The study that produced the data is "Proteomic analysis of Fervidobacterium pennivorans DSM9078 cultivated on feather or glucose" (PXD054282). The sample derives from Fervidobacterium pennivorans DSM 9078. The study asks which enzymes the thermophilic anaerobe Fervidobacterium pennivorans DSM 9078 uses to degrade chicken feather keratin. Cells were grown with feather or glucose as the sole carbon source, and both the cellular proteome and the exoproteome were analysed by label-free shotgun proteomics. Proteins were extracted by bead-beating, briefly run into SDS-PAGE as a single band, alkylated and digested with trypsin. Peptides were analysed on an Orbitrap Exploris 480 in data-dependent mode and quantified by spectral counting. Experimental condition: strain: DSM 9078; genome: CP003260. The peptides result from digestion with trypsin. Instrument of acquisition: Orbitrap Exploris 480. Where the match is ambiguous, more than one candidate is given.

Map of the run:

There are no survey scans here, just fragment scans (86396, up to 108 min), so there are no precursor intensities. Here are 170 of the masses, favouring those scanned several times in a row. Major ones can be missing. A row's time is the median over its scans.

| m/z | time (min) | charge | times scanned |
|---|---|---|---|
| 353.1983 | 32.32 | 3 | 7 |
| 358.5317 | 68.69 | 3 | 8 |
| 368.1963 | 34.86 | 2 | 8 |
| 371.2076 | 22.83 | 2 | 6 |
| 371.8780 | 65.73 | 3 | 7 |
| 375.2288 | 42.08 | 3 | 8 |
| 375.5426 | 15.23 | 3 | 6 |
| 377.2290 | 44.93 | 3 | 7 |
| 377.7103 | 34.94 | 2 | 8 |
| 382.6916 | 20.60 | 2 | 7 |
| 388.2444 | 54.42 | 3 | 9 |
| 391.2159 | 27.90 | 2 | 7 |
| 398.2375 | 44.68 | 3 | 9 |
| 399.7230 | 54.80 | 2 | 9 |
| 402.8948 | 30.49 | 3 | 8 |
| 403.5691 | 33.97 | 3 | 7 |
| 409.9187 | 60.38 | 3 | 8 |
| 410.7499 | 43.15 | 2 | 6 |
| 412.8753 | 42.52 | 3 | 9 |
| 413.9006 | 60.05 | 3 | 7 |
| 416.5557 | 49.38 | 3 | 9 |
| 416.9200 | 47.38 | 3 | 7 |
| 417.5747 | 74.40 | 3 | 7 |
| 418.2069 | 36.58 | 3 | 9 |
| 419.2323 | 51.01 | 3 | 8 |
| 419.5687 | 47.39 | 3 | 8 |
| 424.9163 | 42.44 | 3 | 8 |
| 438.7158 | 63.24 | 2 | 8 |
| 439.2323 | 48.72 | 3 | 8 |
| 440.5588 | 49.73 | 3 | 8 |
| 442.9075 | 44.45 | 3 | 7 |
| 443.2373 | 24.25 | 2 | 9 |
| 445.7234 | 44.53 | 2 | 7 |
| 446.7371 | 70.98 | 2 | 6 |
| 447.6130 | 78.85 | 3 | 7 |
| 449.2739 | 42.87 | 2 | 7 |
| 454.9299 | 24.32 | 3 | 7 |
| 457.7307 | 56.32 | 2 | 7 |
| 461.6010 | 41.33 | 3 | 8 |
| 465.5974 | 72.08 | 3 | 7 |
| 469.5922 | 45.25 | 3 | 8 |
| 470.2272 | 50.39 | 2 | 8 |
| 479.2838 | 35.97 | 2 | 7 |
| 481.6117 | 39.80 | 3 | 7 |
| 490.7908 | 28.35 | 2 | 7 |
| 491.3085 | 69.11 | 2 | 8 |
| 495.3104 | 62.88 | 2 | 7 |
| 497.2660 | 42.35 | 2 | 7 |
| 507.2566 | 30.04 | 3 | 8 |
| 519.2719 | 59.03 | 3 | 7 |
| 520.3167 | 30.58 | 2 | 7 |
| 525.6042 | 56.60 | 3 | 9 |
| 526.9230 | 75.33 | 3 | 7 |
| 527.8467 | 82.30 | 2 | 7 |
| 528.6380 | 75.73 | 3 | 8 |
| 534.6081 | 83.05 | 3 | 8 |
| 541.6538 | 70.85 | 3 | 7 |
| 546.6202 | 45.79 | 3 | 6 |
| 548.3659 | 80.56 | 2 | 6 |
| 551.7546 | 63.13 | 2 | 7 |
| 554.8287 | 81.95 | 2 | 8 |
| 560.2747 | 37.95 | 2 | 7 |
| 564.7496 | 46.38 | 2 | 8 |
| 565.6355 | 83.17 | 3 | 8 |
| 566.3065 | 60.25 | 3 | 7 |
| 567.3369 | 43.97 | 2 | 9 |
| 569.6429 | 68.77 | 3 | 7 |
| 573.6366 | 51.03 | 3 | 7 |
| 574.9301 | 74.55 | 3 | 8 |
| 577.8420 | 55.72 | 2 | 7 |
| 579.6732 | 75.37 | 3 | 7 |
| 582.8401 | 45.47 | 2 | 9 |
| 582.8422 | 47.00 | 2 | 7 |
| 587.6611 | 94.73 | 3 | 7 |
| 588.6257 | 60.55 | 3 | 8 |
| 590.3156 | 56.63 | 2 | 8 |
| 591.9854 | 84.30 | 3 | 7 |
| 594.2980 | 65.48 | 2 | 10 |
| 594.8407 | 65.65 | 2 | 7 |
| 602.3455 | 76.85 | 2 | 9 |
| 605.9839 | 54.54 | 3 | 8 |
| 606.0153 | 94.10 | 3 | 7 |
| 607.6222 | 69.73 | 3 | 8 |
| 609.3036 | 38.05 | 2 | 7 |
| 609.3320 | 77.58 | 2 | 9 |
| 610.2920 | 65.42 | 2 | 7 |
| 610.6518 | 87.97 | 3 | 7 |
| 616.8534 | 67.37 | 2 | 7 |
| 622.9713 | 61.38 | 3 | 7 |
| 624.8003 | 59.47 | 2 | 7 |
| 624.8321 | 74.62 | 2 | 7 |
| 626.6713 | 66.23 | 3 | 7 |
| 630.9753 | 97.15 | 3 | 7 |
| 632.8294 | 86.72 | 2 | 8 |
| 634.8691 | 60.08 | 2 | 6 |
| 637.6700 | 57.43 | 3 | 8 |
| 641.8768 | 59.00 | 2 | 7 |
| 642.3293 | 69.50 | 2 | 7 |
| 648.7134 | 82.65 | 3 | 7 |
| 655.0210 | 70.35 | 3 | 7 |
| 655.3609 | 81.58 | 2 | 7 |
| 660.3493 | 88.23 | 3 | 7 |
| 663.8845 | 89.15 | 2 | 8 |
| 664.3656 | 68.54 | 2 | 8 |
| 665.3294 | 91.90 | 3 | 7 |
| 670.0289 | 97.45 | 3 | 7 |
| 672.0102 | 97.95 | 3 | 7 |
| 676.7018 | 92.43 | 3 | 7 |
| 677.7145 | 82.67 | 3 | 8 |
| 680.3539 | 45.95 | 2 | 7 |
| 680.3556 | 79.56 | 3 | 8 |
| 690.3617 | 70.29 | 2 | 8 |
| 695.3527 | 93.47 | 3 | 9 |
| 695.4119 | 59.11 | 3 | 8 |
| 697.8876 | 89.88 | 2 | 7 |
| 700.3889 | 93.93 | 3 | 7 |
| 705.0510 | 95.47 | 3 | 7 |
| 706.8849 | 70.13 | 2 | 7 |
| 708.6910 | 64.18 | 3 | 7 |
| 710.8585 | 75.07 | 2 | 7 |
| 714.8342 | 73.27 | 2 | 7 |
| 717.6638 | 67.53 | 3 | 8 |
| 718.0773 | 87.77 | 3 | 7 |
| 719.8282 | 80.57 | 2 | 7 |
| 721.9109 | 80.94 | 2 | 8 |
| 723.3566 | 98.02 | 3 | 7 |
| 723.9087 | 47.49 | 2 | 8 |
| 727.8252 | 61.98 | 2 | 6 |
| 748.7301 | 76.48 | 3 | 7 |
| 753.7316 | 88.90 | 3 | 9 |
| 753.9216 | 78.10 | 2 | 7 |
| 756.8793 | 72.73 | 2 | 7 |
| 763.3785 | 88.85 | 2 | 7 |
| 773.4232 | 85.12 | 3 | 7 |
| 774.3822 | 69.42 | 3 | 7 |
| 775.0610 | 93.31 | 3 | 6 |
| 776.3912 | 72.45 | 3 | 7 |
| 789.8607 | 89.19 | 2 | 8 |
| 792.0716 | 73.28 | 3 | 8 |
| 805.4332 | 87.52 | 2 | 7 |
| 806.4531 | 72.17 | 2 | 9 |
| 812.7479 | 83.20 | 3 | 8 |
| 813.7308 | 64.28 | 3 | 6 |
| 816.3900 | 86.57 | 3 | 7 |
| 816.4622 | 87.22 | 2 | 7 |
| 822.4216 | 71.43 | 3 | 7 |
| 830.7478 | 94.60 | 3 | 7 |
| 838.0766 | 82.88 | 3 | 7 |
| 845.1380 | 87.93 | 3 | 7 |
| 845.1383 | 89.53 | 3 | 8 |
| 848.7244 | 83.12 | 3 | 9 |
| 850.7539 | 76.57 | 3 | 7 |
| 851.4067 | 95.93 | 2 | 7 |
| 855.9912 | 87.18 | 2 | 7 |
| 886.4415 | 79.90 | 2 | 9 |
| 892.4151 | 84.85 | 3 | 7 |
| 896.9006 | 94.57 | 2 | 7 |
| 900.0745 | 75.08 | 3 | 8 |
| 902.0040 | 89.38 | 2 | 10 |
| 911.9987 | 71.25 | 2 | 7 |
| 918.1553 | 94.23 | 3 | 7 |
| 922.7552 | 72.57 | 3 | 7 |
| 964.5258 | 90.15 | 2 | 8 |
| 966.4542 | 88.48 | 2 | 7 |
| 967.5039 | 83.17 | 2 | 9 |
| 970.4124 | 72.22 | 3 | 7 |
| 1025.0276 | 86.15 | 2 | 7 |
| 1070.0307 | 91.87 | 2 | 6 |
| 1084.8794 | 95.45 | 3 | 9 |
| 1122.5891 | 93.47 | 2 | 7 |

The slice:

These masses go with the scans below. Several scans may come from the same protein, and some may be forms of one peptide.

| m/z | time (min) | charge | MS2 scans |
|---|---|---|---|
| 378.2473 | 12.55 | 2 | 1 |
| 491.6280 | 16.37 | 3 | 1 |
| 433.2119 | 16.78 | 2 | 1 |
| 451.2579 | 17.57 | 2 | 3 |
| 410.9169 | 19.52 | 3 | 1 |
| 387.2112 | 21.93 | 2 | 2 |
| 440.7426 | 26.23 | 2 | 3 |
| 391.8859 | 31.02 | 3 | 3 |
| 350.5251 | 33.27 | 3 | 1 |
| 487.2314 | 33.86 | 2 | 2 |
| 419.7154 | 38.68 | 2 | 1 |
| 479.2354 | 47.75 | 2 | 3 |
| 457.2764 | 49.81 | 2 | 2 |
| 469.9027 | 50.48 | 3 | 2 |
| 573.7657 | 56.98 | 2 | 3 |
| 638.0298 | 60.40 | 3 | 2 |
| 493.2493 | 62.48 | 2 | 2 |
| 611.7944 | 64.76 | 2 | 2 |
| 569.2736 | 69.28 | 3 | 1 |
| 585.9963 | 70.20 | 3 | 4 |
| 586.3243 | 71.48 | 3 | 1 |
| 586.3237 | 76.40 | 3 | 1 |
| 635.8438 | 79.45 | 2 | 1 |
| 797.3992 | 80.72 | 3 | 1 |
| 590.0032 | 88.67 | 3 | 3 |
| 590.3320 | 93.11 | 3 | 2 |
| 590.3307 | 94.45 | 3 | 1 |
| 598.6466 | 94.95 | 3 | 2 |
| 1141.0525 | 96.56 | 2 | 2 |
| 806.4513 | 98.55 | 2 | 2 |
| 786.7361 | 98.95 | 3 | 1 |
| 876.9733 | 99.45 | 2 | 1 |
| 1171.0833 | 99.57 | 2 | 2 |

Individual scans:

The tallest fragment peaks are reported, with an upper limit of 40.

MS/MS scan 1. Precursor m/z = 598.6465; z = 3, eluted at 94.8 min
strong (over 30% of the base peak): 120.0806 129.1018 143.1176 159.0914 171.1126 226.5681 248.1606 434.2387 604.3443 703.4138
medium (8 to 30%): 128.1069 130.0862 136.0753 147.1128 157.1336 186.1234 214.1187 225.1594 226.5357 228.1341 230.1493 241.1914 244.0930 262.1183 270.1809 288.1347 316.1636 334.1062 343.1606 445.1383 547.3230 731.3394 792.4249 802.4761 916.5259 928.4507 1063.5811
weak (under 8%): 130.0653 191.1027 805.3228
Assignment: GLVQDAM[Oxidation]FNVVGIWTK (prob. 99%)
Protein: D-Lysine 5,6-aminomutase alpha subunit (Ferpe_0545, H9UAZ0)
Assignments: 147.1128 y(1) | 248.1606 y(2) | 434.2387 y(3) | 547.3230 y(4) | 604.3443 y(5) | 703.4138 y(6) | 802.4761 y(7) | 916.5259 y(8) | 171.1126 b(2) | 270.1809 b(3) | 731.3394 b(7) | 129.1018 y(1)-H2O | 130.0862 y(1)-NH3 | 230.1493 y(2)-H2O | 928.4507 b(9)-CH4SO | 143.1176 a(2) | 186.1234 internal NV-CO | 214.1187 internal NV | 228.1341 internal VQ | 244.0930 internal QD | 262.1183 internal FN | 288.1347 internal WT | 334.1062 internal DAM[Oxidation] | 343.1606 internal VQD | 120.0806 imm(F) | 159.0914 imm(W)

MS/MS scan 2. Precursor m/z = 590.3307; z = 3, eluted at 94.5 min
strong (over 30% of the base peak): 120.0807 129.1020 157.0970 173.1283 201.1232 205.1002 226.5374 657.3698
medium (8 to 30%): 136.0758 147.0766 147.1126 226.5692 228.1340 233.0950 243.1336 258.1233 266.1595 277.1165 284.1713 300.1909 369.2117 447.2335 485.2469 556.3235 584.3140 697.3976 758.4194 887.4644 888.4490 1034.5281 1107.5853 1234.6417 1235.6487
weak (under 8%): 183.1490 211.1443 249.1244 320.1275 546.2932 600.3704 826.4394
Assignment: RAQQ[Deamidated]VLEQAIELLEK (prob. 40%); RAQ[Deamidated]QVLEQAIELLEK (prob. 35%); anything else (prob. 25%)
The site of the modification is ambiguous.
Protein: D-Lysine 5,6-aminomutase alpha subunit (Ferpe_0545, H9UAZ0), if the peptide is right
Assignments for the first candidate: 147.1126 y(1) | 485.2469 b(4) | 584.3140 b(5) | 697.3976 b(6) | 826.4394 b(7) | 129.1020 y(1)-H2O

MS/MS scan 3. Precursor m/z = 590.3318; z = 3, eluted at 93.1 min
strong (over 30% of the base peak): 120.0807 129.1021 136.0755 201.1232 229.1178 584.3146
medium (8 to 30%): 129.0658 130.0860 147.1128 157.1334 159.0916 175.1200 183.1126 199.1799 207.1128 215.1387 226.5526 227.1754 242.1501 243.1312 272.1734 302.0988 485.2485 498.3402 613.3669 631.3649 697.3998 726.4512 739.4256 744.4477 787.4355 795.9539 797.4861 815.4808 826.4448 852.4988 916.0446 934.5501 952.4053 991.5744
Assignment: RAQQ[Deamidated]VLEQAIELLEK (prob. 50%); RAQ[Deamidated]QVLEQAIELLEK (prob. 45%)
The site of the modification is ambiguous.
Protein: D-Lysine 5,6-aminomutase alpha subunit (Ferpe_0545, H9UAZ0)
Assignments for the first candidate: 147.1128 y(1) | 631.3649 y(5) | 744.4477 y(6) | 815.4808 y(7) | 485.2485 b(4) | 243.1312 b(4)++ | 584.3146 b(5) | 697.3998 b(6) | 826.4448 b(7) | 129.1021 y(1)-H2O | 130.0860 y(1)-NH3 | 613.3669 y(5)-H2O | 726.4512 y(6)-H2O | 797.4861 y(7)-H2O

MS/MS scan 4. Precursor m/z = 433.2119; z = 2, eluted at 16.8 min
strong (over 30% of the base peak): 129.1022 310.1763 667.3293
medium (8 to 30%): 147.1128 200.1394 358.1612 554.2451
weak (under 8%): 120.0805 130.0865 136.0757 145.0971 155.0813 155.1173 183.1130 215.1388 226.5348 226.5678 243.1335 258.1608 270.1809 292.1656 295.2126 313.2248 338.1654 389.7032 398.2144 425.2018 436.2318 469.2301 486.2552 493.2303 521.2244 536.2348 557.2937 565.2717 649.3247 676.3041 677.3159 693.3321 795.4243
Assignment: ATQENFR (prob. 75%); anything else (prob. 25%)
Protein: D-Lysine 5,6-aminomutase alpha subunit (Ferpe_0545, H9UAZ0), if the peptide is right
Assignments: 436.2318 y(3) | 565.2717 y(4) | 693.3321 y(5) | 676.3041 y(5)-NH3 | 338.1654 y(5)-H2O++ | 155.0813 b(2)-H2O | 145.0971 a(2) | 120.0805 imm(F)

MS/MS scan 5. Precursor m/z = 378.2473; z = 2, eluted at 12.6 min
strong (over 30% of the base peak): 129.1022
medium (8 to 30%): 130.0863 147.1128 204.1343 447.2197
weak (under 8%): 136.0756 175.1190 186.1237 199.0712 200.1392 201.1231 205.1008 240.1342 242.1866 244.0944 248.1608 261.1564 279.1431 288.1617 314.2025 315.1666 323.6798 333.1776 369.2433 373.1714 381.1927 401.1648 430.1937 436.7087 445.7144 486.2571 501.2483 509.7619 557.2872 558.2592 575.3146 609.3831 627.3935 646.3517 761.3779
Assignment: RPIKGGK (prob. 98%)
Protein: D-Lysine 5,6-aminomutase alpha subunit (Ferpe_0545, H9UAZ0)
Assignments: 147.1128 y(1) | 204.1343 y(2) | 261.1564 y(3) | 609.3831 b(6) | 129.1022 y(1)-H2O | 130.0863 y(1)-NH3 | 186.1237 y(2)-H2O | 369.2433 prec-H2O++
Probable second peptide in the scan: LKEDAKNEGK/3 at m/z 377.87, with 242.1866 b(2) | 333.1776 y(3) | 447.2197 y(4) | 486.2571 b(4) | 575.3146 y(5) | 646.3517 y(6) | 761.3779 y(7)

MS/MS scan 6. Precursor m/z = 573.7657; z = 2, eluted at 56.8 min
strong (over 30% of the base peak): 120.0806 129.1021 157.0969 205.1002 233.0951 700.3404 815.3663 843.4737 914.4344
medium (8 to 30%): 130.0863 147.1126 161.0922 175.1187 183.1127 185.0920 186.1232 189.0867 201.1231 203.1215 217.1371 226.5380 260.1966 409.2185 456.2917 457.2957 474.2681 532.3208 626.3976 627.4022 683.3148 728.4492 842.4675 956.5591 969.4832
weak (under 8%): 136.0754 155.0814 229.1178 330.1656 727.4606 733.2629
Assignment: TMVDQYFSR (prob. 99%)
Protein: D-Lysine 5,6-aminomutase alpha subunit (Ferpe_0545, H9UAZ0)
Assignments: 175.1187 y(1) | 409.2185 y(3) | 700.3404 y(5) | 815.3663 y(6) | 914.4344 y(7) | 233.0951 b(2) | 683.3148 y(5)-NH3 | 205.1002 a(2) | 120.0806 imm(F) | 136.0754 imm(Y)

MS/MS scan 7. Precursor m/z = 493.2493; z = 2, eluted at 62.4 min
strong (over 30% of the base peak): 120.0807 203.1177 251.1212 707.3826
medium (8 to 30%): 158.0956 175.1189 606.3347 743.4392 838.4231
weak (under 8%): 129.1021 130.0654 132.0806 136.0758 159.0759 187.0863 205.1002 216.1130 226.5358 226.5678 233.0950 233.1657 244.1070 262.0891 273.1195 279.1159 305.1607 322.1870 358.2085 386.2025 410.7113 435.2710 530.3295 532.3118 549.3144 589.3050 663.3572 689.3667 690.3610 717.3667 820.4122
Assignment: FMTGNIFR (prob. 99%)
Protein: D-Lysine 5,6-aminomutase alpha subunit (Ferpe_0545, H9UAZ0)
Assignments: 175.1189 y(1) | 322.1870 y(2) | 435.2710 y(3) | 549.3144 y(4) | 606.3347 y(5) | 707.3826 y(6) | 838.4231 y(7) | 279.1159 b(2) | 305.1607 y(2)-NH3 | 589.3050 y(5)-NH3 | 689.3667 y(6)-H2O | 690.3610 y(6)-NH3 | 820.4122 y(7)-H2O | 410.7113 y(7)-H2O++ | 251.1212 a(2) | 159.0759 internal TG | 205.1002 internal MT-CO | 233.0950 internal MT | 273.1195 internal TGN | 386.2025 internal TGNI | 120.0807 imm(F)

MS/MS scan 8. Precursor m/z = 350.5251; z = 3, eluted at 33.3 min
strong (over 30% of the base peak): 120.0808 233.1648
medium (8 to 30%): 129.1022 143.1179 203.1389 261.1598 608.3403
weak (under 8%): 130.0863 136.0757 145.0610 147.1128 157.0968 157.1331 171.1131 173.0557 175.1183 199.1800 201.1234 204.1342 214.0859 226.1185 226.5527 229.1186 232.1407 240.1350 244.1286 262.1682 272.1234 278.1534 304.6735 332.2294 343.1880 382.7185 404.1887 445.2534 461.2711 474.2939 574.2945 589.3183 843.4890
Assignment: GLDGVFEKGK (prob. 99%)
Protein: D-Lysine 5,6-aminomutase alpha subunit (Ferpe_0545, H9UAZ0)
Assignments: 147.1128 y(1) | 204.1342 y(2) | 332.2294 y(3) | 461.2711 y(4) | 608.3403 y(5) | 304.6735 y(5)++ | 382.7185 y(7)++ | 171.1131 b(2) | 129.1022 y(1)-H2O | 130.0863 y(1)-NH3 | 143.1179 a(2) | 272.1234 internal DGV | 120.0808 imm(F)

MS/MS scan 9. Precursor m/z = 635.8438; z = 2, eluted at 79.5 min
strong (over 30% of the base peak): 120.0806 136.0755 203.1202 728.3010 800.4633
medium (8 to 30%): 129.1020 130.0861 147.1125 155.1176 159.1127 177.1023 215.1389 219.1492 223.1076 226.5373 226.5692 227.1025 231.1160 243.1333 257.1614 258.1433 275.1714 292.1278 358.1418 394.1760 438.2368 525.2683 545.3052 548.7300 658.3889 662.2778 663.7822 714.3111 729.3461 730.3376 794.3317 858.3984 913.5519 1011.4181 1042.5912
Assignment: MPEIAALGALER (prob. 90%)
Protein: D-Lysine 5,6-aminomutase alpha subunit (Ferpe_0545, H9UAZ0)
Assignments: 545.3052 y(5) | 658.3889 y(6) | 800.4633 y(8) | 913.5519 y(9) | 1042.5912 y(10) | 358.1418 b(3)

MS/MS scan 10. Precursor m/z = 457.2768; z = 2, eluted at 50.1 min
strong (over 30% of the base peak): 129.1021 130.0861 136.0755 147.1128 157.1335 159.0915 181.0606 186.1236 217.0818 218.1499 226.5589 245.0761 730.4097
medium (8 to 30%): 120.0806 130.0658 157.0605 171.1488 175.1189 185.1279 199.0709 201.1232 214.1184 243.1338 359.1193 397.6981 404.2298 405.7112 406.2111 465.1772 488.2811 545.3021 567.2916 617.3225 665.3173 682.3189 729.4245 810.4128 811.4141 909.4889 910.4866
Assignment: IAALGALER (prob. 65%); anything else (prob. 35%)
Protein: D-Lysine 5,6-aminomutase alpha subunit (Ferpe_0545, H9UAZ0), if the peptide is right
Assignments: 175.1189 y(1) | 488.2811 y(4) | 545.3021 y(5) | 729.4245 y(7) | 185.1279 b(2) | 157.1335 a(2)

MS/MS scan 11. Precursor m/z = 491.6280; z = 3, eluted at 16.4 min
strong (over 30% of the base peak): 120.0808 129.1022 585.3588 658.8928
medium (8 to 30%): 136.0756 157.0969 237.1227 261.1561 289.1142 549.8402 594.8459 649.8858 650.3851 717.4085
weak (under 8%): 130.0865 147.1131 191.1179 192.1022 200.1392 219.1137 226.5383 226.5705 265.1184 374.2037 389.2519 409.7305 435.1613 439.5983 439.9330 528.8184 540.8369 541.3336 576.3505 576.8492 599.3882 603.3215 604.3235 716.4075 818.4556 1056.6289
Assignment: GVFANTKRPIKGGK (prob. 99%)
Protein: D-Lysine 5,6-aminomutase alpha subunit (Ferpe_0545, H9UAZ0)
Assignments: 147.1131 y(1) | 261.1561 y(3) | 389.2519 y(4) | 599.3882 y(6) | 549.8402 y(10)++ | 585.3588 y(11)++ | 658.8928 y(12)++ | 439.5983 y(12)+++ | 157.0969 b(2) | 130.0865 y(1)-NH3 | 540.8369 y(10)-H2O++ | 576.3505 y(11)-H2O++ | 576.8492 y(11)-NH3++ | 649.8858 y(12)-H2O++ | 650.3851 y(12)-NH3++ | 129.1022 a(2) | 191.1179 internal FA-CO | 219.1137 internal FA | 120.0808 imm(F) | 439.9330 y(12)+++ M+1 | 541.3336 y(10)-H2O++ M+1

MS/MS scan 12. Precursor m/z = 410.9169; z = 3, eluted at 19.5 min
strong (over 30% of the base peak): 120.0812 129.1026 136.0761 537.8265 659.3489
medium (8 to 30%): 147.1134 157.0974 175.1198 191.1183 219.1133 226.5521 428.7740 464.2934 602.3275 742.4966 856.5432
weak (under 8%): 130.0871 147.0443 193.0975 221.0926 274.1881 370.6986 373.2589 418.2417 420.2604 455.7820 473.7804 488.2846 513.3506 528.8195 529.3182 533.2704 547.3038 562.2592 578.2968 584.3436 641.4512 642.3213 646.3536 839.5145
Relative to scan 11, the neutral mass is about 242.13 Da lighter. Recurring here: scan 11's b(2) and y(1). Shifted by that mass, divided by the ion's charge: scan 11's y(10)++ to 428.7740 (y(7)++ here), y(11)++ to 464.2934 (y(8)++ here), y(12)++ to 537.8265 (y(9)++ here).
Assignment: GVFANTKRPIK (prob. 99%)
Protein: D-Lysine 5,6-aminomutase alpha subunit (Ferpe_0545, H9UAZ0)
Assignments: 147.1134 y(1) | 513.3506 y(4) | 641.4512 y(5) | 742.4966 y(6) | 856.5432 y(7) | 428.7740 y(7)++ | 464.2934 y(8)++ | 537.8265 y(9)++ | 157.0974 b(2) | 130.0871 y(1)-NH3 | 839.5145 y(7)-NH3 | 420.2604 y(7)-NH3++ | 455.7820 y(8)-NH3++ | 528.8195 y(9)-H2O++ | 529.3182 y(9)-NH3++ | 129.1026 a(2) | 191.1183 internal FA-CO | 219.1133 internal FA | 120.0812 imm(F)
Probable second peptide in the scan: YGNDVVR/2 at m/z 411.71, with 175.1198 y(1) | 221.0926 b(2) | 274.1881 y(2) | 373.2589 y(3) | 488.2846 y(4) | 602.3275 y(5) | 659.3489 y(6)

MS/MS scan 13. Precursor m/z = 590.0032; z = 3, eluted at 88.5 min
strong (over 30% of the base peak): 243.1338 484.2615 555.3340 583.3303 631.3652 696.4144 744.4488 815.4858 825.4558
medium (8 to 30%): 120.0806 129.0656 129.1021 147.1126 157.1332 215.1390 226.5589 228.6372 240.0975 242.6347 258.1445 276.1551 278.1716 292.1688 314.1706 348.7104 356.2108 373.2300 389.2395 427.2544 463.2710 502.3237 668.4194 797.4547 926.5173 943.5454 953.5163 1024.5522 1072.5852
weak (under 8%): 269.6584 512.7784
Assignment: RAQQVLEQAIELLEK (prob. 99%)
Protein: D-Lysine 5,6-aminomutase alpha subunit (Ferpe_0545, H9UAZ0)
Assignments: 147.1126 y(1) | 276.1551 y(2) | 389.2395 y(3) | 502.3237 y(4) | 631.3652 y(5) | 744.4488 y(6) | 815.4858 y(7) | 943.5454 y(8) | 1072.5852 y(9) | 484.2615 b(4) | 242.6347 b(4)++ | 583.3303 b(5) | 292.1688 b(5)++ | 696.4144 b(6) | 348.7104 b(6)++ | 825.4558 b(7) | 953.5163 b(8) | 1024.5522 b(9) | 512.7784 b(9)++ | 129.1021 y(1)-H2O | 258.1445 y(2)-H2O | 926.5173 y(8)-NH3 | 463.2710 y(8)-H2O++ | 555.3340 a(5) | 668.4194 a(6) | 215.1390 internal LE-CO | 243.1338 internal LE | 314.1706 internal AIE | 427.2544 internal AIEL

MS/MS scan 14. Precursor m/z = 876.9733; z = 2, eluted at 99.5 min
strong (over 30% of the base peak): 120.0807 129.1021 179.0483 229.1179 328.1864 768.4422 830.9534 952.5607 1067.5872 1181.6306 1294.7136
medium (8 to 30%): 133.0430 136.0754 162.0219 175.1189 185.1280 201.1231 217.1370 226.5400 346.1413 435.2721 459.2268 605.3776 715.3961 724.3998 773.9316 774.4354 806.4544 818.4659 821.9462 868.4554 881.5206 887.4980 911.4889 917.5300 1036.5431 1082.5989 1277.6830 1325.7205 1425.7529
Assignment: LDVMLNDALYGILFR (prob. 99%)
Protein: D-Lysine 5,6-aminomutase alpha subunit (Ferpe_0545, H9UAZ0)
Assignments: 175.1189 y(1) | 435.2721 y(3) | 605.3776 y(5) | 768.4422 y(6) | 881.5206 y(7) | 952.5607 y(8) | 1067.5872 y(9) | 1181.6306 y(10) | 1294.7136 y(11) | 1425.7529 y(12) | 229.1179 b(2) | 328.1864 b(3) | 459.2268 b(4) | 1277.6830 y(11)-NH3 | 201.1231 a(2) | 868.4554 prec-NH3++ | 185.1280 internal AL | 346.1413 internal DVM | 120.0807 imm(F) | 136.0754 imm(Y)

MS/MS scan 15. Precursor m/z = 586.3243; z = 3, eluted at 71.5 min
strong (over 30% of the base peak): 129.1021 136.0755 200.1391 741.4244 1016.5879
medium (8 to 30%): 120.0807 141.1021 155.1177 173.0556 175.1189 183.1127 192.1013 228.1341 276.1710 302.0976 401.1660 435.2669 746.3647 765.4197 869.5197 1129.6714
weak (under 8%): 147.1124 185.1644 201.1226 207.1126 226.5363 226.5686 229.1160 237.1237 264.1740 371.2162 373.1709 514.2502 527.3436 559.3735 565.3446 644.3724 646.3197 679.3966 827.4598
Assignment: NIGDEVIFKPGGIIQ[Deamidated]R (prob. 95%)
Protein: D-Lysine 5,6-aminomutase alpha subunit (Ferpe_0545, H9UAZ0)
Assignments: 175.1189 y(1) | 644.3724 y(6) | 741.4244 y(7) | 371.2162 y(7)++ | 869.5197 y(8) | 435.2669 y(8)++ | 1016.5879 y(9) | 1129.6714 y(10) | 565.3446 y(10)++ | 679.3966 y(12)++ | 765.4197 y(14)++ | 228.1341 b(2) | 200.1391 a(2) | 173.0556 internal GD | 201.1226 internal EV-CO | 229.1160 internal EV | 276.1710 internal FK | 302.0976 internal GDE | 401.1660 internal GDEV | 120.0807 imm(F)

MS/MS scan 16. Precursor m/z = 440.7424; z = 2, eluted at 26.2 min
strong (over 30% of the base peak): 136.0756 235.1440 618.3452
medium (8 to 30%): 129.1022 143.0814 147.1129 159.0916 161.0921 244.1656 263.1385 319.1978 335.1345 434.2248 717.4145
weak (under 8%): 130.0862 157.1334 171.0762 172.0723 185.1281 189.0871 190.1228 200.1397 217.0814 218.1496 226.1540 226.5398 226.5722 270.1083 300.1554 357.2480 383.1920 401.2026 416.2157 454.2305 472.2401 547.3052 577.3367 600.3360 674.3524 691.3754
Assignment: YVAIDTAK (prob. 99%)
Protein: D-Lysine 5,6-aminomutase alpha subunit (Ferpe_0545, H9UAZ0)
Assignments: 147.1129 y(1) | 218.1496 y(2) | 319.1978 y(3) | 434.2248 y(4) | 547.3052 y(5) | 618.3452 y(6) | 717.4145 y(7) | 263.1385 b(2) | 129.1022 y(1)-H2O | 130.0862 y(1)-NH3 | 200.1397 y(2)-H2O | 416.2157 y(4)-H2O | 600.3360 y(6)-H2O | 235.1440 a(2) | 157.1334 internal AI-CO | 185.1281 internal AI | 189.0871 internal DT-CO | 217.0814 internal DT | 300.1554 internal AID | 401.2026 internal AIDT | 136.0756 imm(Y)

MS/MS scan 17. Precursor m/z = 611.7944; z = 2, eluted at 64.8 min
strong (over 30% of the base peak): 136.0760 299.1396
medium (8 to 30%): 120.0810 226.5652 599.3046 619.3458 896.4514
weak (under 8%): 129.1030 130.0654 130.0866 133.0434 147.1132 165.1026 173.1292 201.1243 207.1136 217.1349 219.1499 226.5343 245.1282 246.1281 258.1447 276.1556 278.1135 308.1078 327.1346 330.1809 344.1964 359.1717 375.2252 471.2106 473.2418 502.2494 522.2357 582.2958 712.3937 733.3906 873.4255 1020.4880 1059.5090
Assignment: YYYNPFVEK (prob. 99%)
Protein: D-Lysine 5,6-aminomutase alpha subunit (Ferpe_0545, H9UAZ0)
Assignments: 147.1132 y(1) | 276.1556 y(2) | 375.2252 y(3) | 619.3458 y(5) | 733.3906 y(6) | 896.4514 y(7) | 1059.5090 y(8) | 327.1346 b(2) | 129.1030 y(1)-H2O | 130.0866 y(1)-NH3 | 258.1447 y(2)-H2O | 299.1396 a(2) | 217.1349 internal PF-CO | 245.1282 internal PF | 278.1135 internal YN | 344.1964 internal PFV | 359.1717 internal NPF | 473.2418 internal PFVE | 522.2357 internal YNPF | 120.0810 imm(F) | 136.0760 imm(Y)

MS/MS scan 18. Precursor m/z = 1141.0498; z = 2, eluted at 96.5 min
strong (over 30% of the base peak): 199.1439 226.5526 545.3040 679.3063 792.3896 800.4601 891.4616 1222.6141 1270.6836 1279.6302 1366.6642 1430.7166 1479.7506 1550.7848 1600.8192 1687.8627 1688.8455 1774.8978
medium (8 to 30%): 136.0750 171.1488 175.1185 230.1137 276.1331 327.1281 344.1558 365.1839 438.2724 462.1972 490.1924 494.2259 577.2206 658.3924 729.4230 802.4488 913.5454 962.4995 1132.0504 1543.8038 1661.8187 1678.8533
Against scan 9, this peptide measures about 1010.41 Da heavier. Shared peaks include scan 9's y(5), y(6), y(8) and y(9).
Assignment: QTNYSSGLC[Carbamidomethyl]MPEIAALGALER (prob. 99%)
Protein: D-Lysine 5,6-aminomutase alpha subunit (Ferpe_0545, H9UAZ0)
Assignments: 175.1185 y(1) | 545.3040 y(5) | 658.3924 y(6) | 729.4230 y(7) | 800.4601 y(8) | 913.5454 y(9) | 1270.6836 y(12) | 1430.7166 y(13) | 1543.8038 y(14) | 1600.8192 y(15) | 1687.8627 y(16) | 1774.8978 y(17) | 230.1137 b(2) | 344.1558 b(3) | 792.3896 y(15)-NH3++ | 327.1281 b(3)-NH3 | 490.1924 b(4)-NH3 | 577.2206 b(5)-NH3 | 1132.0504 prec-H2O++ | 136.0750 imm(Y)
Probable second peptide in the scan: VVVGTFQALSGPYAVIGQEMSK/2 at m/z 1141.10, with 199.1439 b(2) | 365.1839 y(3) | 494.2259 y(4) | 679.3063 y(6) | 802.4488 b(8) | 891.4616 y(8) | 962.4995 y(9) | 1222.6141 y(11) | 1279.6302 y(12) | 1366.6642 y(13) | 1479.7506 y(14) | 1550.7848 y(15) | 1678.8533 y(16)

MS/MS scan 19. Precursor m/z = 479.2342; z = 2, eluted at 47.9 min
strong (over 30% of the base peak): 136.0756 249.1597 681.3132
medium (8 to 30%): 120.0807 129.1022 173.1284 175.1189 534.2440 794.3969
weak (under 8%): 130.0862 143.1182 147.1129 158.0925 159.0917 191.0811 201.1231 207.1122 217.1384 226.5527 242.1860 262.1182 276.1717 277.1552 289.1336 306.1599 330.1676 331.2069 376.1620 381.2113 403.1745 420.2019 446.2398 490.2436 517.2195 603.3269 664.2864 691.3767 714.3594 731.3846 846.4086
Assignment: YIFNNMR (prob. 99%)
Protein: D-Lysine 5,6-aminomutase alpha subunit (Ferpe_0545, H9UAZ0)
Assignments: 175.1189 y(1) | 306.1599 y(2) | 420.2019 y(3) | 534.2440 y(4) | 681.3132 y(5) | 794.3969 y(6) | 277.1552 b(2) | 158.0925 y(1)-NH3 | 289.1336 y(2)-NH3 | 403.1745 y(3)-NH3 | 517.2195 y(4)-NH3 | 664.2864 y(5)-NH3 | 249.1597 a(2) | 262.1182 internal FN | 376.1620 internal FNN | 120.0807 imm(F) | 136.0756 imm(Y)

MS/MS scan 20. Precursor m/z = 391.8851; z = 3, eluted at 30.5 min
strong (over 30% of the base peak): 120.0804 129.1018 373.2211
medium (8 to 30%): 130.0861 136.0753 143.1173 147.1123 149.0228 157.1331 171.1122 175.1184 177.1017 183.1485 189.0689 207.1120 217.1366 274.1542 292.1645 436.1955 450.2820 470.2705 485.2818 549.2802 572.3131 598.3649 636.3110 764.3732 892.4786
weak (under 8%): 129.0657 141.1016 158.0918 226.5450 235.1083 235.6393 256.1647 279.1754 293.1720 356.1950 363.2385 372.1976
Assignment: APLKYMPPTR (prob. 99%)
Protein: D-Lysine 5,6-aminomutase alpha subunit (Ferpe_0545, H9UAZ0)
Assignments: 175.1184 y(1) | 373.2211 y(3) | 470.2705 y(4) | 235.6393 y(4)++ | 764.3732 y(6) | 158.0918 y(1)-NH3 | 356.1950 y(3)-NH3 | 141.1016 a(2) | 136.0753 imm(Y)

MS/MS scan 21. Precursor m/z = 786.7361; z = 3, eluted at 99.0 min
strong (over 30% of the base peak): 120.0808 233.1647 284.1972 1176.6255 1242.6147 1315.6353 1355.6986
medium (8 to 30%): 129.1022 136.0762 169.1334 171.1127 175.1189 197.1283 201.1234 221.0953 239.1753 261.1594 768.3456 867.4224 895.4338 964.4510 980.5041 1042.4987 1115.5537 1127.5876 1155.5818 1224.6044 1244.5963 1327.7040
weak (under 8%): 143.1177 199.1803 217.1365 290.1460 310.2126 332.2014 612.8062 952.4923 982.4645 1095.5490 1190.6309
Assignment: QGIQLLGMMTEAIHTPFLSDR (prob. 60%); anything else (prob. 40%)
Protein: D-Lysine 5,6-aminomutase alpha subunit (Ferpe_0545, H9UAZ0), if the peptide is right
Assignments: 175.1189 y(1) | 290.1460 y(2) | 1115.5537 y(20)++ | 120.0808 imm(F)

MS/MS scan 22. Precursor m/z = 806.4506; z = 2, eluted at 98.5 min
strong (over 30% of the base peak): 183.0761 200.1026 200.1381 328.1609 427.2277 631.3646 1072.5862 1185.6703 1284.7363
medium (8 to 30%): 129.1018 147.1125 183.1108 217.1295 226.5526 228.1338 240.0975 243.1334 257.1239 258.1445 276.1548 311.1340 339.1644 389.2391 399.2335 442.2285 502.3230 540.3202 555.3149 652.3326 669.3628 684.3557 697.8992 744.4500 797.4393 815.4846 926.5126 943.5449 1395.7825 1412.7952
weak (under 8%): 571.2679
Compared with scan 13, this peptide measures about 156.10 Da lighter. The peaks in common include scan 13's y(2), y(3), y(4), y(5), y(6), y(7), y(8) and y(9). Shifted by that mass: that scan's b(4) to 328.1609 (b(3) here), b(5) to 427.2277 (b(4) here).
Assignment: AQQVLEQAIELLEK (prob. 99%)
Protein: D-Lysine 5,6-aminomutase alpha subunit (Ferpe_0545, H9UAZ0)
Assignments: 147.1125 y(1) | 276.1548 y(2) | 389.2391 y(3) | 502.3230 y(4) | 631.3646 y(5) | 744.4500 y(6) | 815.4846 y(7) | 943.5449 y(8) | 1072.5862 y(9) | 1185.6703 y(10) | 1284.7363 y(11) | 1412.7952 y(12) | 200.1026 b(2) | 328.1609 b(3) | 427.2277 b(4) | 129.1018 y(1)-H2O | 258.1445 y(2)-H2O | 926.5126 y(8)-NH3 | 1395.7825 y(12)-NH3 | 697.8992 y(12)-H2O++ | 183.0761 b(2)-NH3 | 311.1340 b(3)-NH3 | 652.3326 b(6)-NH3 | 399.2335 a(4) | 797.4393 prec-H2O++ | 200.1381 internal QV-CO | 228.1338 internal QV | 243.1334 internal LE | 257.1239 internal QQ | 442.2285 internal LEQA

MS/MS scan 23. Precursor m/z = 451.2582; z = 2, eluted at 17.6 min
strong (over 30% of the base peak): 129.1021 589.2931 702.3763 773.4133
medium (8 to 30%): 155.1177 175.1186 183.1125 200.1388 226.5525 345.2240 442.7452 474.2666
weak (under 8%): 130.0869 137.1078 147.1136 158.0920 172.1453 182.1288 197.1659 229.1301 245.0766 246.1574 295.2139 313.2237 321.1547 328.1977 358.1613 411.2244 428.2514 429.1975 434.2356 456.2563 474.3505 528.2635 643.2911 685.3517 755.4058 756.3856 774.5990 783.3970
Assignment: KALDEVAR (prob. 99%)
Protein: D-Lysine 5,6-aminomutase alpha subunit (Ferpe_0545, H9UAZ0)
Assignments: 175.1186 y(1) | 246.1574 y(2) | 345.2240 y(3) | 474.2666 y(4) | 589.2931 y(5) | 702.3763 y(6) | 773.4133 y(7) | 200.1388 b(2) | 313.2237 b(3) | 428.2514 b(4) | 158.0920 y(1)-NH3 | 229.1301 y(2)-NH3 | 328.1977 y(3)-NH3 | 456.2563 y(4)-H2O | 685.3517 y(6)-NH3 | 755.4058 y(7)-H2O | 756.3856 y(7)-NH3 | 182.1288 b(2)-H2O | 183.1125 b(2)-NH3 | 295.2139 b(3)-H2O | 411.2244 b(4)-NH3 | 172.1453 a(2) | 442.7452 prec-NH3++ | 245.0766 internal DE | 358.1613 internal LDE | 429.1975 internal ALDE

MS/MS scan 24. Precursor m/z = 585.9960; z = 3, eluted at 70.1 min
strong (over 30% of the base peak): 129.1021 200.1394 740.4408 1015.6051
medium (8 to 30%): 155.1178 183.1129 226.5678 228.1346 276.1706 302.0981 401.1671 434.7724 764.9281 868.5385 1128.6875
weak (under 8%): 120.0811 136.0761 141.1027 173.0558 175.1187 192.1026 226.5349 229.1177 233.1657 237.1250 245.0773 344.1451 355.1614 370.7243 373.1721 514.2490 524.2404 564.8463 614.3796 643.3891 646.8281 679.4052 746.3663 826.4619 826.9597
Compared with scan 15, the neutral mass is about 0.98 Da lighter. Shared peaks include scan 15's b(2) and y(1). Moved by the same mass, divided by the ion's charge: that scan's y(6) to 643.3891, y(7) to 740.4408, y(7)++ to 370.7243, y(8) to 868.5385, y(8)++ to 434.7724.
Assignment: NIGDEVIFKPGGIIQR (prob. 99%)
Protein: D-Lysine 5,6-aminomutase alpha subunit (Ferpe_0545, H9UAZ0)
Assignments: 175.1187 y(1) | 643.3891 y(6) | 740.4408 y(7) | 370.7243 y(7)++ | 868.5385 y(8) | 434.7724 y(8)++ | 1015.6051 y(9) | 1128.6875 y(10) | 564.8463 y(10)++ | 614.3796 y(11)++ | 764.9281 y(14)++ | 228.1346 b(2) | 200.1394 a(2) | 173.0558 internal GD | 229.1177 internal EV | 245.0773 internal DE | 276.1706 internal FK | 302.0981 internal GDE | 344.1451 internal DEV | 401.1671 internal GDEV | 120.0811 imm(F)

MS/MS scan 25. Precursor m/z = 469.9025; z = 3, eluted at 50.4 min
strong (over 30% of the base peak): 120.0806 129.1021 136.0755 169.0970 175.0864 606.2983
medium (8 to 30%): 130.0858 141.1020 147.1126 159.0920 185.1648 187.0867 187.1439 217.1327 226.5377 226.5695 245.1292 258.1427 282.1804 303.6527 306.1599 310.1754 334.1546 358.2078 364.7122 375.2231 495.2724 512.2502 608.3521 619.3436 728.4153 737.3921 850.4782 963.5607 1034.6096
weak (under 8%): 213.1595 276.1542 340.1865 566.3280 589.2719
Against scan 17, the neutral mass is about 185.11 Da heavier. Recurring here: scan 17's y(1), y(2), y(3) and y(5). Moved by the same mass: scan 17's b(2) to 512.2502 (b(4) here).
Assignment: GKYYYNPFVEK (prob. 99%)
Protein: D-Lysine 5,6-aminomutase alpha subunit (Ferpe_0545, H9UAZ0)
Assignments: 147.1126 y(1) | 276.1542 y(2) | 375.2231 y(3) | 619.3436 y(5) | 310.1754 y(5)++ | 512.2502 b(4) | 129.1021 y(1)-H2O | 130.0858 y(1)-NH3 | 258.1427 y(2)-H2O | 169.0970 b(2)-NH3 | 120.0806 imm(F) | 136.0755 imm(Y)
Probable second peptide in the scan: KFPAILEIHGGPK/3 at m/z 469.61, with 358.2078 y(4) | 608.3521 y(6) | 737.3921 y(7) | 850.4782 y(8) | 963.5607 y(9)

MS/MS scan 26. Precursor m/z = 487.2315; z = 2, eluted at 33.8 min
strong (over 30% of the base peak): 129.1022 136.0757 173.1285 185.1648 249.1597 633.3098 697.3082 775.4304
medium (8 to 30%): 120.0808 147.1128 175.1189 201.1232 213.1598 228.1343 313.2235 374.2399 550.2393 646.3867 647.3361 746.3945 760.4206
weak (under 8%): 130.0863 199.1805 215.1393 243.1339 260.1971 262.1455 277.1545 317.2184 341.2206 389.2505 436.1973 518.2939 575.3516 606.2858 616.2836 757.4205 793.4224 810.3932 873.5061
Against scan 19, this peptide measures about 15.99 Da heavier. Recurring here: that scan's b(2) and y(1). Shifted by that mass: that scan's y(3) to 436.1973, y(4) to 550.2393, y(5) to 697.3082, y(6) to 810.3932.
Assignment: YIFNNM[Oxidation]R (prob. 99%)
Protein: D-Lysine 5,6-aminomutase alpha subunit (Ferpe_0545, H9UAZ0)
Assignments: 175.1189 y(1) | 436.1973 y(3) | 550.2393 y(4) | 697.3082 y(5) | 810.3932 y(6) | 277.1545 b(2) | 633.3098 y(5)-CH4SO | 746.3945 y(6)-CH4SO | 249.1597 a(2) | 120.0808 imm(F) | 136.0757 imm(Y)
Probable second peptide in the scan: VLLENGTVK/2 at m/z 486.79, with 147.1128 y(1) | 213.1598 b(2) | 518.2939 y(5) | 647.3361 y(6) | 760.4206 y(7) | 873.5061 y(8)

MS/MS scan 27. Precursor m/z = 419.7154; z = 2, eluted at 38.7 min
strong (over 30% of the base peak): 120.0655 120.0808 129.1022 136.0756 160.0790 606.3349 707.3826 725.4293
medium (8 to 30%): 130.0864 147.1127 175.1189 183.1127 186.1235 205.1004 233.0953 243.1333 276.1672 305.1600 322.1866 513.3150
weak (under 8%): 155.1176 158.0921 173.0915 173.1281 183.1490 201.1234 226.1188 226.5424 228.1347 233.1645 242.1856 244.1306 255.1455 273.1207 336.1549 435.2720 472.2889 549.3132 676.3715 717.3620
Compared with scan 7, the neutral mass is about 147.07 Da lighter. Recurring here: scan 7's y(1), y(2), y(3), y(4), y(5) and y(6).
Assignment: MTGNIFR (prob. 99%)
Protein: D-Lysine 5,6-aminomutase alpha subunit (Ferpe_0545, H9UAZ0)
Assignments: 175.1189 y(1) | 322.1866 y(2) | 435.2720 y(3) | 549.3132 y(4) | 606.3349 y(5) | 707.3826 y(6) | 233.0953 b(2) | 158.0921 y(1)-NH3 | 305.1600 y(2)-NH3 | 205.1004 a(2) | 273.1207 internal TGN | 120.0808 imm(F)

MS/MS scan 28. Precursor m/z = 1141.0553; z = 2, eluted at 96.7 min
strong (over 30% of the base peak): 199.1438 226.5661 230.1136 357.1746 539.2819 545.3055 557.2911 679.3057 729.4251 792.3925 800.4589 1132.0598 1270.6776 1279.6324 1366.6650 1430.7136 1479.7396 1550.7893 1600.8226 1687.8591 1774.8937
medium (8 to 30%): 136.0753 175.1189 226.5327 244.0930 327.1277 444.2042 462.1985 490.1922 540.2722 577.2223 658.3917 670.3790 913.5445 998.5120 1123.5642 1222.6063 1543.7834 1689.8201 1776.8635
Same precursor as scan 18 and at about the same time. The peaks in common include that scan's y(8), y(9), y(12), y(13), y(14), y(15), y(16) and y(17).
Assignment: QTNYSSGLC[Carbamidomethyl]MPEIAALGALER (prob. 99%)
Protein: D-Lysine 5,6-aminomutase alpha subunit (Ferpe_0545, H9UAZ0)
Assignments: 175.1189 y(1) | 545.3055 y(5) | 658.3917 y(6) | 729.4251 y(7) | 800.4589 y(8) | 913.5445 y(9) | 1270.6776 y(12) | 1430.7136 y(13) | 1543.7834 y(14) | 1600.8226 y(15) | 1687.8591 y(16) | 1774.8937 y(17) | 230.1136 b(2) | 792.3925 y(15)-NH3++ | 327.1277 b(3)-NH3 | 490.1922 b(4)-NH3 | 577.2223 b(5)-NH3 | 1132.0598 prec-H2O++ | 136.0753 imm(Y)
Probable second peptide in the scan: VVVGTFQALSGPYAVIGQEMSK/2 at m/z 1141.10, with 199.1438 b(2) | 679.3057 y(6) | 1222.6063 y(11) | 1279.6324 y(12) | 1366.6650 y(13) | 1550.7893 y(15)

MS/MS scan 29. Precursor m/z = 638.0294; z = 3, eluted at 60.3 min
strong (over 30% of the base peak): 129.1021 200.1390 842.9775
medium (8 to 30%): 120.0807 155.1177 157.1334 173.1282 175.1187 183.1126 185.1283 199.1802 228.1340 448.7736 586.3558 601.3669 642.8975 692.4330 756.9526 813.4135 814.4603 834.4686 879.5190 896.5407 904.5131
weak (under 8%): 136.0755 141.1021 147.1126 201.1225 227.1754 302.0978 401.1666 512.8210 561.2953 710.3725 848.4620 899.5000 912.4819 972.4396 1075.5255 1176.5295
Relative to scan 24, the neutral mass is about 156.10 Da heavier. Shared peaks include that scan's b(2) and y(1). Shifted by that mass, divided by the ion's charge: that scan's y(7) to 896.5407 (y(8) here), y(7)++ to 448.7736 (y(8)++ here), y(8)++ to 512.8210 (y(9)++ here), y(10)++ to 642.8975 (y(11)++ here), y(11)++ to 692.4330 (y(12)++ here).
Assignment: NIGDEVIFKPGGIIQRR (prob. 99%)
Protein: D-Lysine 5,6-aminomutase alpha subunit (Ferpe_0545, H9UAZ0)
Assignments: 175.1187 y(1) | 896.5407 y(8) | 448.7736 y(8)++ | 512.8210 y(9)++ | 586.3558 y(10)++ | 642.8975 y(11)++ | 692.4330 y(12)++ | 756.9526 y(13)++ | 814.4603 y(14)++ | 842.9775 y(15)++ | 228.1340 b(2) | 879.5190 y(8)-NH3 | 834.4686 y(15)-NH3++ | 200.1390 a(2) | 199.1802 internal II-CO | 227.1754 internal II | 302.0978 internal GDE | 401.1666 internal GDEV | 120.0807 imm(F)

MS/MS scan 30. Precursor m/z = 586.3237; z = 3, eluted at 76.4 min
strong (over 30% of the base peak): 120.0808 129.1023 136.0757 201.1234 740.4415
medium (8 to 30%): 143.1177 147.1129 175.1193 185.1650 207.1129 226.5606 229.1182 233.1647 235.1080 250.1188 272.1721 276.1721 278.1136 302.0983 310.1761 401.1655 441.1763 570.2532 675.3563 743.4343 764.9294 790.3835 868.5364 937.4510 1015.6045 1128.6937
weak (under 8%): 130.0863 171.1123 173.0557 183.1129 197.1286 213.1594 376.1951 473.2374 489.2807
Against scan 24, the neutral mass is about 0.98 Da heavier. Shared peaks include that scan's y(1), y(7), y(8), y(9), y(10) and y(14)++. Shifted by that mass: scan 24's b(2) to 229.1182.
Assignment: N[Deamidated]IGDEVIFKPGGIIQR (prob. 85%); anything else (prob. 15%)
Protein: D-Lysine 5,6-aminomutase alpha subunit (Ferpe_0545, H9UAZ0)
Assignments: 175.1193 y(1) | 740.4415 y(7) | 868.5364 y(8) | 1015.6045 y(9) | 1128.6937 y(10) | 764.9294 y(14)++ | 229.1182 b(2) | 401.1655 b(4) | 201.1234 a(2) | 143.1177 internal IG-CO | 171.1123 internal IG | 173.0557 internal GD | 185.1650 internal VI-CO | 213.1594 internal VI | 276.1721 internal FK | 302.0983 internal GDE | 120.0808 imm(F)

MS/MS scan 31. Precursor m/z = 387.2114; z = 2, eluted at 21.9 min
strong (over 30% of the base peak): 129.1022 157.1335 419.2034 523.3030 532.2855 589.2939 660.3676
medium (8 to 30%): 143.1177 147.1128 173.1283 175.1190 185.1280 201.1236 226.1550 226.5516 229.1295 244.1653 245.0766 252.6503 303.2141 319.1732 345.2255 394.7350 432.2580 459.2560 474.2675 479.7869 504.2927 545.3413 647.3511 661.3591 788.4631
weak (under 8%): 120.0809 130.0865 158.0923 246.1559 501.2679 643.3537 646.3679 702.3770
Compared with scan 23, this peptide measures about 128.09 Da lighter. Recurring here: scan 23's y(1), y(2), y(3), y(4), y(5) and y(6). Moved by the same mass: that scan's b(3) to 185.1280 (b(2) here).
Assignment: ALDEVAR (prob. 99%)
Protein: D-Lysine 5,6-aminomutase alpha subunit (Ferpe_0545, H9UAZ0)
Assignments: 175.1190 y(1) | 246.1559 y(2) | 345.2255 y(3) | 474.2675 y(4) | 589.2939 y(5) | 702.3770 y(6) | 185.1280 b(2) | 158.0923 y(1)-NH3 | 229.1295 y(2)-NH3 | 157.1335 a(2)
Probable second peptide in the scan: LSGIKDIERK/3 at m/z 386.90, with 147.1128 y(1) | 201.1236 b(2) | 303.2141 y(2) | 432.2580 y(3) | 545.3413 y(4) | 660.3676 y(5) | 788.4631 y(6)

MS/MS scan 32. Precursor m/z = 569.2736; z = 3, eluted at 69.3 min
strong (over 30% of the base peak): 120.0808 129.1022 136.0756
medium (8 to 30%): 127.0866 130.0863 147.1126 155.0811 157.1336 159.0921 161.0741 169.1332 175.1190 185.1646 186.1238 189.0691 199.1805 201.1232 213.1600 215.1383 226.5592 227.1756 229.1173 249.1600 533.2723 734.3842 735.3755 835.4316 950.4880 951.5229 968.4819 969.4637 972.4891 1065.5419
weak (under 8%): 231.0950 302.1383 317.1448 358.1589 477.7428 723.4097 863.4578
Assignment: GMMTEAIHTPFLSDR (prob. 85%); anything else (prob. 15%)
Protein: D-Lysine 5,6-aminomutase alpha subunit (Ferpe_0545, H9UAZ0)
Assignments: 175.1190 y(1) | 734.3842 y(6) | 835.4316 y(7) | 972.4891 y(8) | 189.0691 b(2) | 477.7428 y(8)-H2O++ | 161.0741 a(2) | 120.0808 imm(F)

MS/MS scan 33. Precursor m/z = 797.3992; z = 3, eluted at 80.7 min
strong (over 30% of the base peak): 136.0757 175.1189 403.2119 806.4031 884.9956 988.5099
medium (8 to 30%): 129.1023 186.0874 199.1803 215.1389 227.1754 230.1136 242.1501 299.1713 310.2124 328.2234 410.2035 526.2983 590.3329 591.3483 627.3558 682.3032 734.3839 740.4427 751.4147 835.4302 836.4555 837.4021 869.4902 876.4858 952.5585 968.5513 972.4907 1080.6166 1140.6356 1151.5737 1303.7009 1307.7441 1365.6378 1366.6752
Relative to scan 32, the neutral mass is about 684.38 Da heavier. The peaks in common include scan 32's y(1), y(6), y(7) and y(8).
Assignment: QGIQLLGM[Oxidation]M[Oxidation]TEAIHTPFLSDR (prob. 90%)
Protein: D-Lysine 5,6-aminomutase alpha subunit (Ferpe_0545, H9UAZ0)
Assignments: 175.1189 y(1) | 734.3839 y(6) | 835.4302 y(7) | 972.4907 y(8) | 186.0874 b(2) | 299.1713 b(3) | 410.2035 b(4)-NH3
Probable second peptide in the scan: IITIYPNADPSFIK/2 at m/z 796.44, with 227.1754 b(2) | 328.2234 b(3) | 591.3483 y(5) | 988.5099 y(9) | 1151.5737 y(10)

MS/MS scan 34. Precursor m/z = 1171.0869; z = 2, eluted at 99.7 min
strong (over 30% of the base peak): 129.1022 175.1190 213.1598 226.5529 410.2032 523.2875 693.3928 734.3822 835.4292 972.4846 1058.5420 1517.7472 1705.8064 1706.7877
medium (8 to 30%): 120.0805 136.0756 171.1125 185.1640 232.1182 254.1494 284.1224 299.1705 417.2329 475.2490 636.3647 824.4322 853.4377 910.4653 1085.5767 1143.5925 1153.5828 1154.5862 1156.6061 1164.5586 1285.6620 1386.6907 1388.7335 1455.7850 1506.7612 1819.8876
Compared with scan 33, the neutral mass is about 49.02 Da lighter. Shared peaks include that scan's y(1), y(6), y(7) and y(8).
Assignment: [Gln->pyro-Glu]-QGIQLLGMMTEAIHTPFLSDR (prob. 99%)
Protein: D-Lysine 5,6-aminomutase alpha subunit (Ferpe_0545, H9UAZ0)
Assignments: 175.1190 y(1) | 734.3822 y(6) | 835.4292 y(7) | 972.4846 y(8) | 1085.5767 y(9) | 1156.6061 y(10) | 1285.6620 y(11) | 1386.6907 y(12) | 1517.7472 y(13) | 1705.8064 y(15) | 410.2032 b(4) | 523.2875 b(5) | 636.3647 b(6) | 693.3928 b(7) | 824.4322 b(8) | 1506.7612 b(14) | 254.1494 a(3) | 171.1125 internal GI | 299.1705 internal GIQ | 120.0805 imm(F)

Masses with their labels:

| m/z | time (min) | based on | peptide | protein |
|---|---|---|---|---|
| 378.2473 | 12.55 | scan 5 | RPIKGGK | D-Lysine 5,6-aminomutase alpha subunit (H9UAZ0) |
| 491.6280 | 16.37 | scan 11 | GVFANTKRPIKGGK | D-Lysine 5,6-aminomutase alpha subunit (H9UAZ0) |
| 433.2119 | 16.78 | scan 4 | ATQENFR (uncertain) | D-Lysine 5,6-aminomutase alpha subunit (H9UAZ0), if the peptide is right |
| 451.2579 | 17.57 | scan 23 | KALDEVAR | D-Lysine 5,6-aminomutase alpha subunit (H9UAZ0) |
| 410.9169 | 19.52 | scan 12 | GVFANTKRPIK | D-Lysine 5,6-aminomutase alpha subunit (H9UAZ0) |
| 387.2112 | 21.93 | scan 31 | ALDEVAR | D-Lysine 5,6-aminomutase alpha subunit (H9UAZ0) |
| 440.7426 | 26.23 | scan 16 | YVAIDTAK | D-Lysine 5,6-aminomutase alpha subunit (H9UAZ0) |
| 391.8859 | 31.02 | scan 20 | APLKYMPPTR | D-Lysine 5,6-aminomutase alpha subunit (H9UAZ0) |
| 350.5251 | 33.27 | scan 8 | GLDGVFEKGK | D-Lysine 5,6-aminomutase alpha subunit (H9UAZ0) |
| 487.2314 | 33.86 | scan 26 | YIFNNM[Oxidation]R | D-Lysine 5,6-aminomutase alpha subunit (H9UAZ0) |
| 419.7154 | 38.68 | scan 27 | MTGNIFR | D-Lysine 5,6-aminomutase alpha subunit (H9UAZ0) |
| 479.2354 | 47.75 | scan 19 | YIFNNMR | D-Lysine 5,6-aminomutase alpha subunit (H9UAZ0) |
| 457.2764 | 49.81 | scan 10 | IAALGALER (uncertain) | D-Lysine 5,6-aminomutase alpha subunit (H9UAZ0), if the peptide is right |
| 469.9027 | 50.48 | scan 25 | GKYYYNPFVEK | D-Lysine 5,6-aminomutase alpha subunit (H9UAZ0) |
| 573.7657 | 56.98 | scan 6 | TMVDQYFSR | D-Lysine 5,6-aminomutase alpha subunit (H9UAZ0) |
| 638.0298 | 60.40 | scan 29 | NIGDEVIFKPGGIIQRR | D-Lysine 5,6-aminomutase alpha subunit (H9UAZ0) |
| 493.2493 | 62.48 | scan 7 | FMTGNIFR | D-Lysine 5,6-aminomutase alpha subunit (H9UAZ0) |
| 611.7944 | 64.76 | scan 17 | YYYNPFVEK | D-Lysine 5,6-aminomutase alpha subunit (H9UAZ0) |
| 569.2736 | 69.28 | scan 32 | GMMTEAIHTPFLSDR | D-Lysine 5,6-aminomutase alpha subunit (H9UAZ0) |
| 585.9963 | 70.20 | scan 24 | NIGDEVIFKPGGIIQR | D-Lysine 5,6-aminomutase alpha subunit (H9UAZ0) |
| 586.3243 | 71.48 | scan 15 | NIGDEVIFKPGGIIQ[Deamidated]R | D-Lysine 5,6-aminomutase alpha subunit (H9UAZ0) |
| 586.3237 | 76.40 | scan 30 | N[Deamidated]IGDEVIFKPGGIIQR | D-Lysine 5,6-aminomutase alpha subunit (H9UAZ0) |
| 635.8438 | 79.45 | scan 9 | MPEIAALGALER | D-Lysine 5,6-aminomutase alpha subunit (H9UAZ0) |
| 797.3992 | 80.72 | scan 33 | QGIQLLGM[Oxidation]M[Oxidation]TEAIHTPFLSDR | D-Lysine 5,6-aminomutase alpha subunit (H9UAZ0) |
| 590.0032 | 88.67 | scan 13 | RAQQVLEQAIELLEK | D-Lysine 5,6-aminomutase alpha subunit (H9UAZ0) |
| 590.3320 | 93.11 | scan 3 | RAQQ[Deamidated]VLEQAIELLEK (site uncertain) | D-Lysine 5,6-aminomutase alpha subunit (H9UAZ0) |
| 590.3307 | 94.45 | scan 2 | RAQQ[Deamidated]VLEQAIELLEK (only a guess) | D-Lysine 5,6-aminomutase alpha subunit (H9UAZ0), if the peptide is right |
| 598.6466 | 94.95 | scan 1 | GLVQDAM[Oxidation]FNVVGIWTK | D-Lysine 5,6-aminomutase alpha subunit (H9UAZ0) |
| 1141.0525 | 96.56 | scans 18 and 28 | QTNYSSGLC[Carbamidomethyl]MPEIAALGALER | D-Lysine 5,6-aminomutase alpha subunit (H9UAZ0) |
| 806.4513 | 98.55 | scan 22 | AQQVLEQAIELLEK | D-Lysine 5,6-aminomutase alpha subunit (H9UAZ0) |
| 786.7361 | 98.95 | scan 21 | QGIQLLGMMTEAIHTPFLSDR (uncertain) | D-Lysine 5,6-aminomutase alpha subunit (H9UAZ0), if the peptide is right |
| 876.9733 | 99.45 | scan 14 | LDVMLNDALYGILFR | D-Lysine 5,6-aminomutase alpha subunit (H9UAZ0) |
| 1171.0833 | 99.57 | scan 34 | [Gln->pyro-Glu]-QGIQLLGMMTEAIHTPFLSDR | D-Lysine 5,6-aminomutase alpha subunit (H9UAZ0) |

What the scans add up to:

- Scans 1, 3, 5, 6, 7, 8, 9, 11, 12, 13, 14, 15, 16, 17, 18, 19, 20, 22, 23, 24, 25, 26, 27, 28, 29, 30, 31, 32, 33 and 34: 24 peptides of D-Lysine 5,6-aminomutase alpha subunit (Ferpe_0545, H9UAZ0). These scans cover residues 221-228, 236-271, 278-286, 370-470 and 483-515 of its 523 residues. Scans 2, 4, 10 and 21 may belong here too.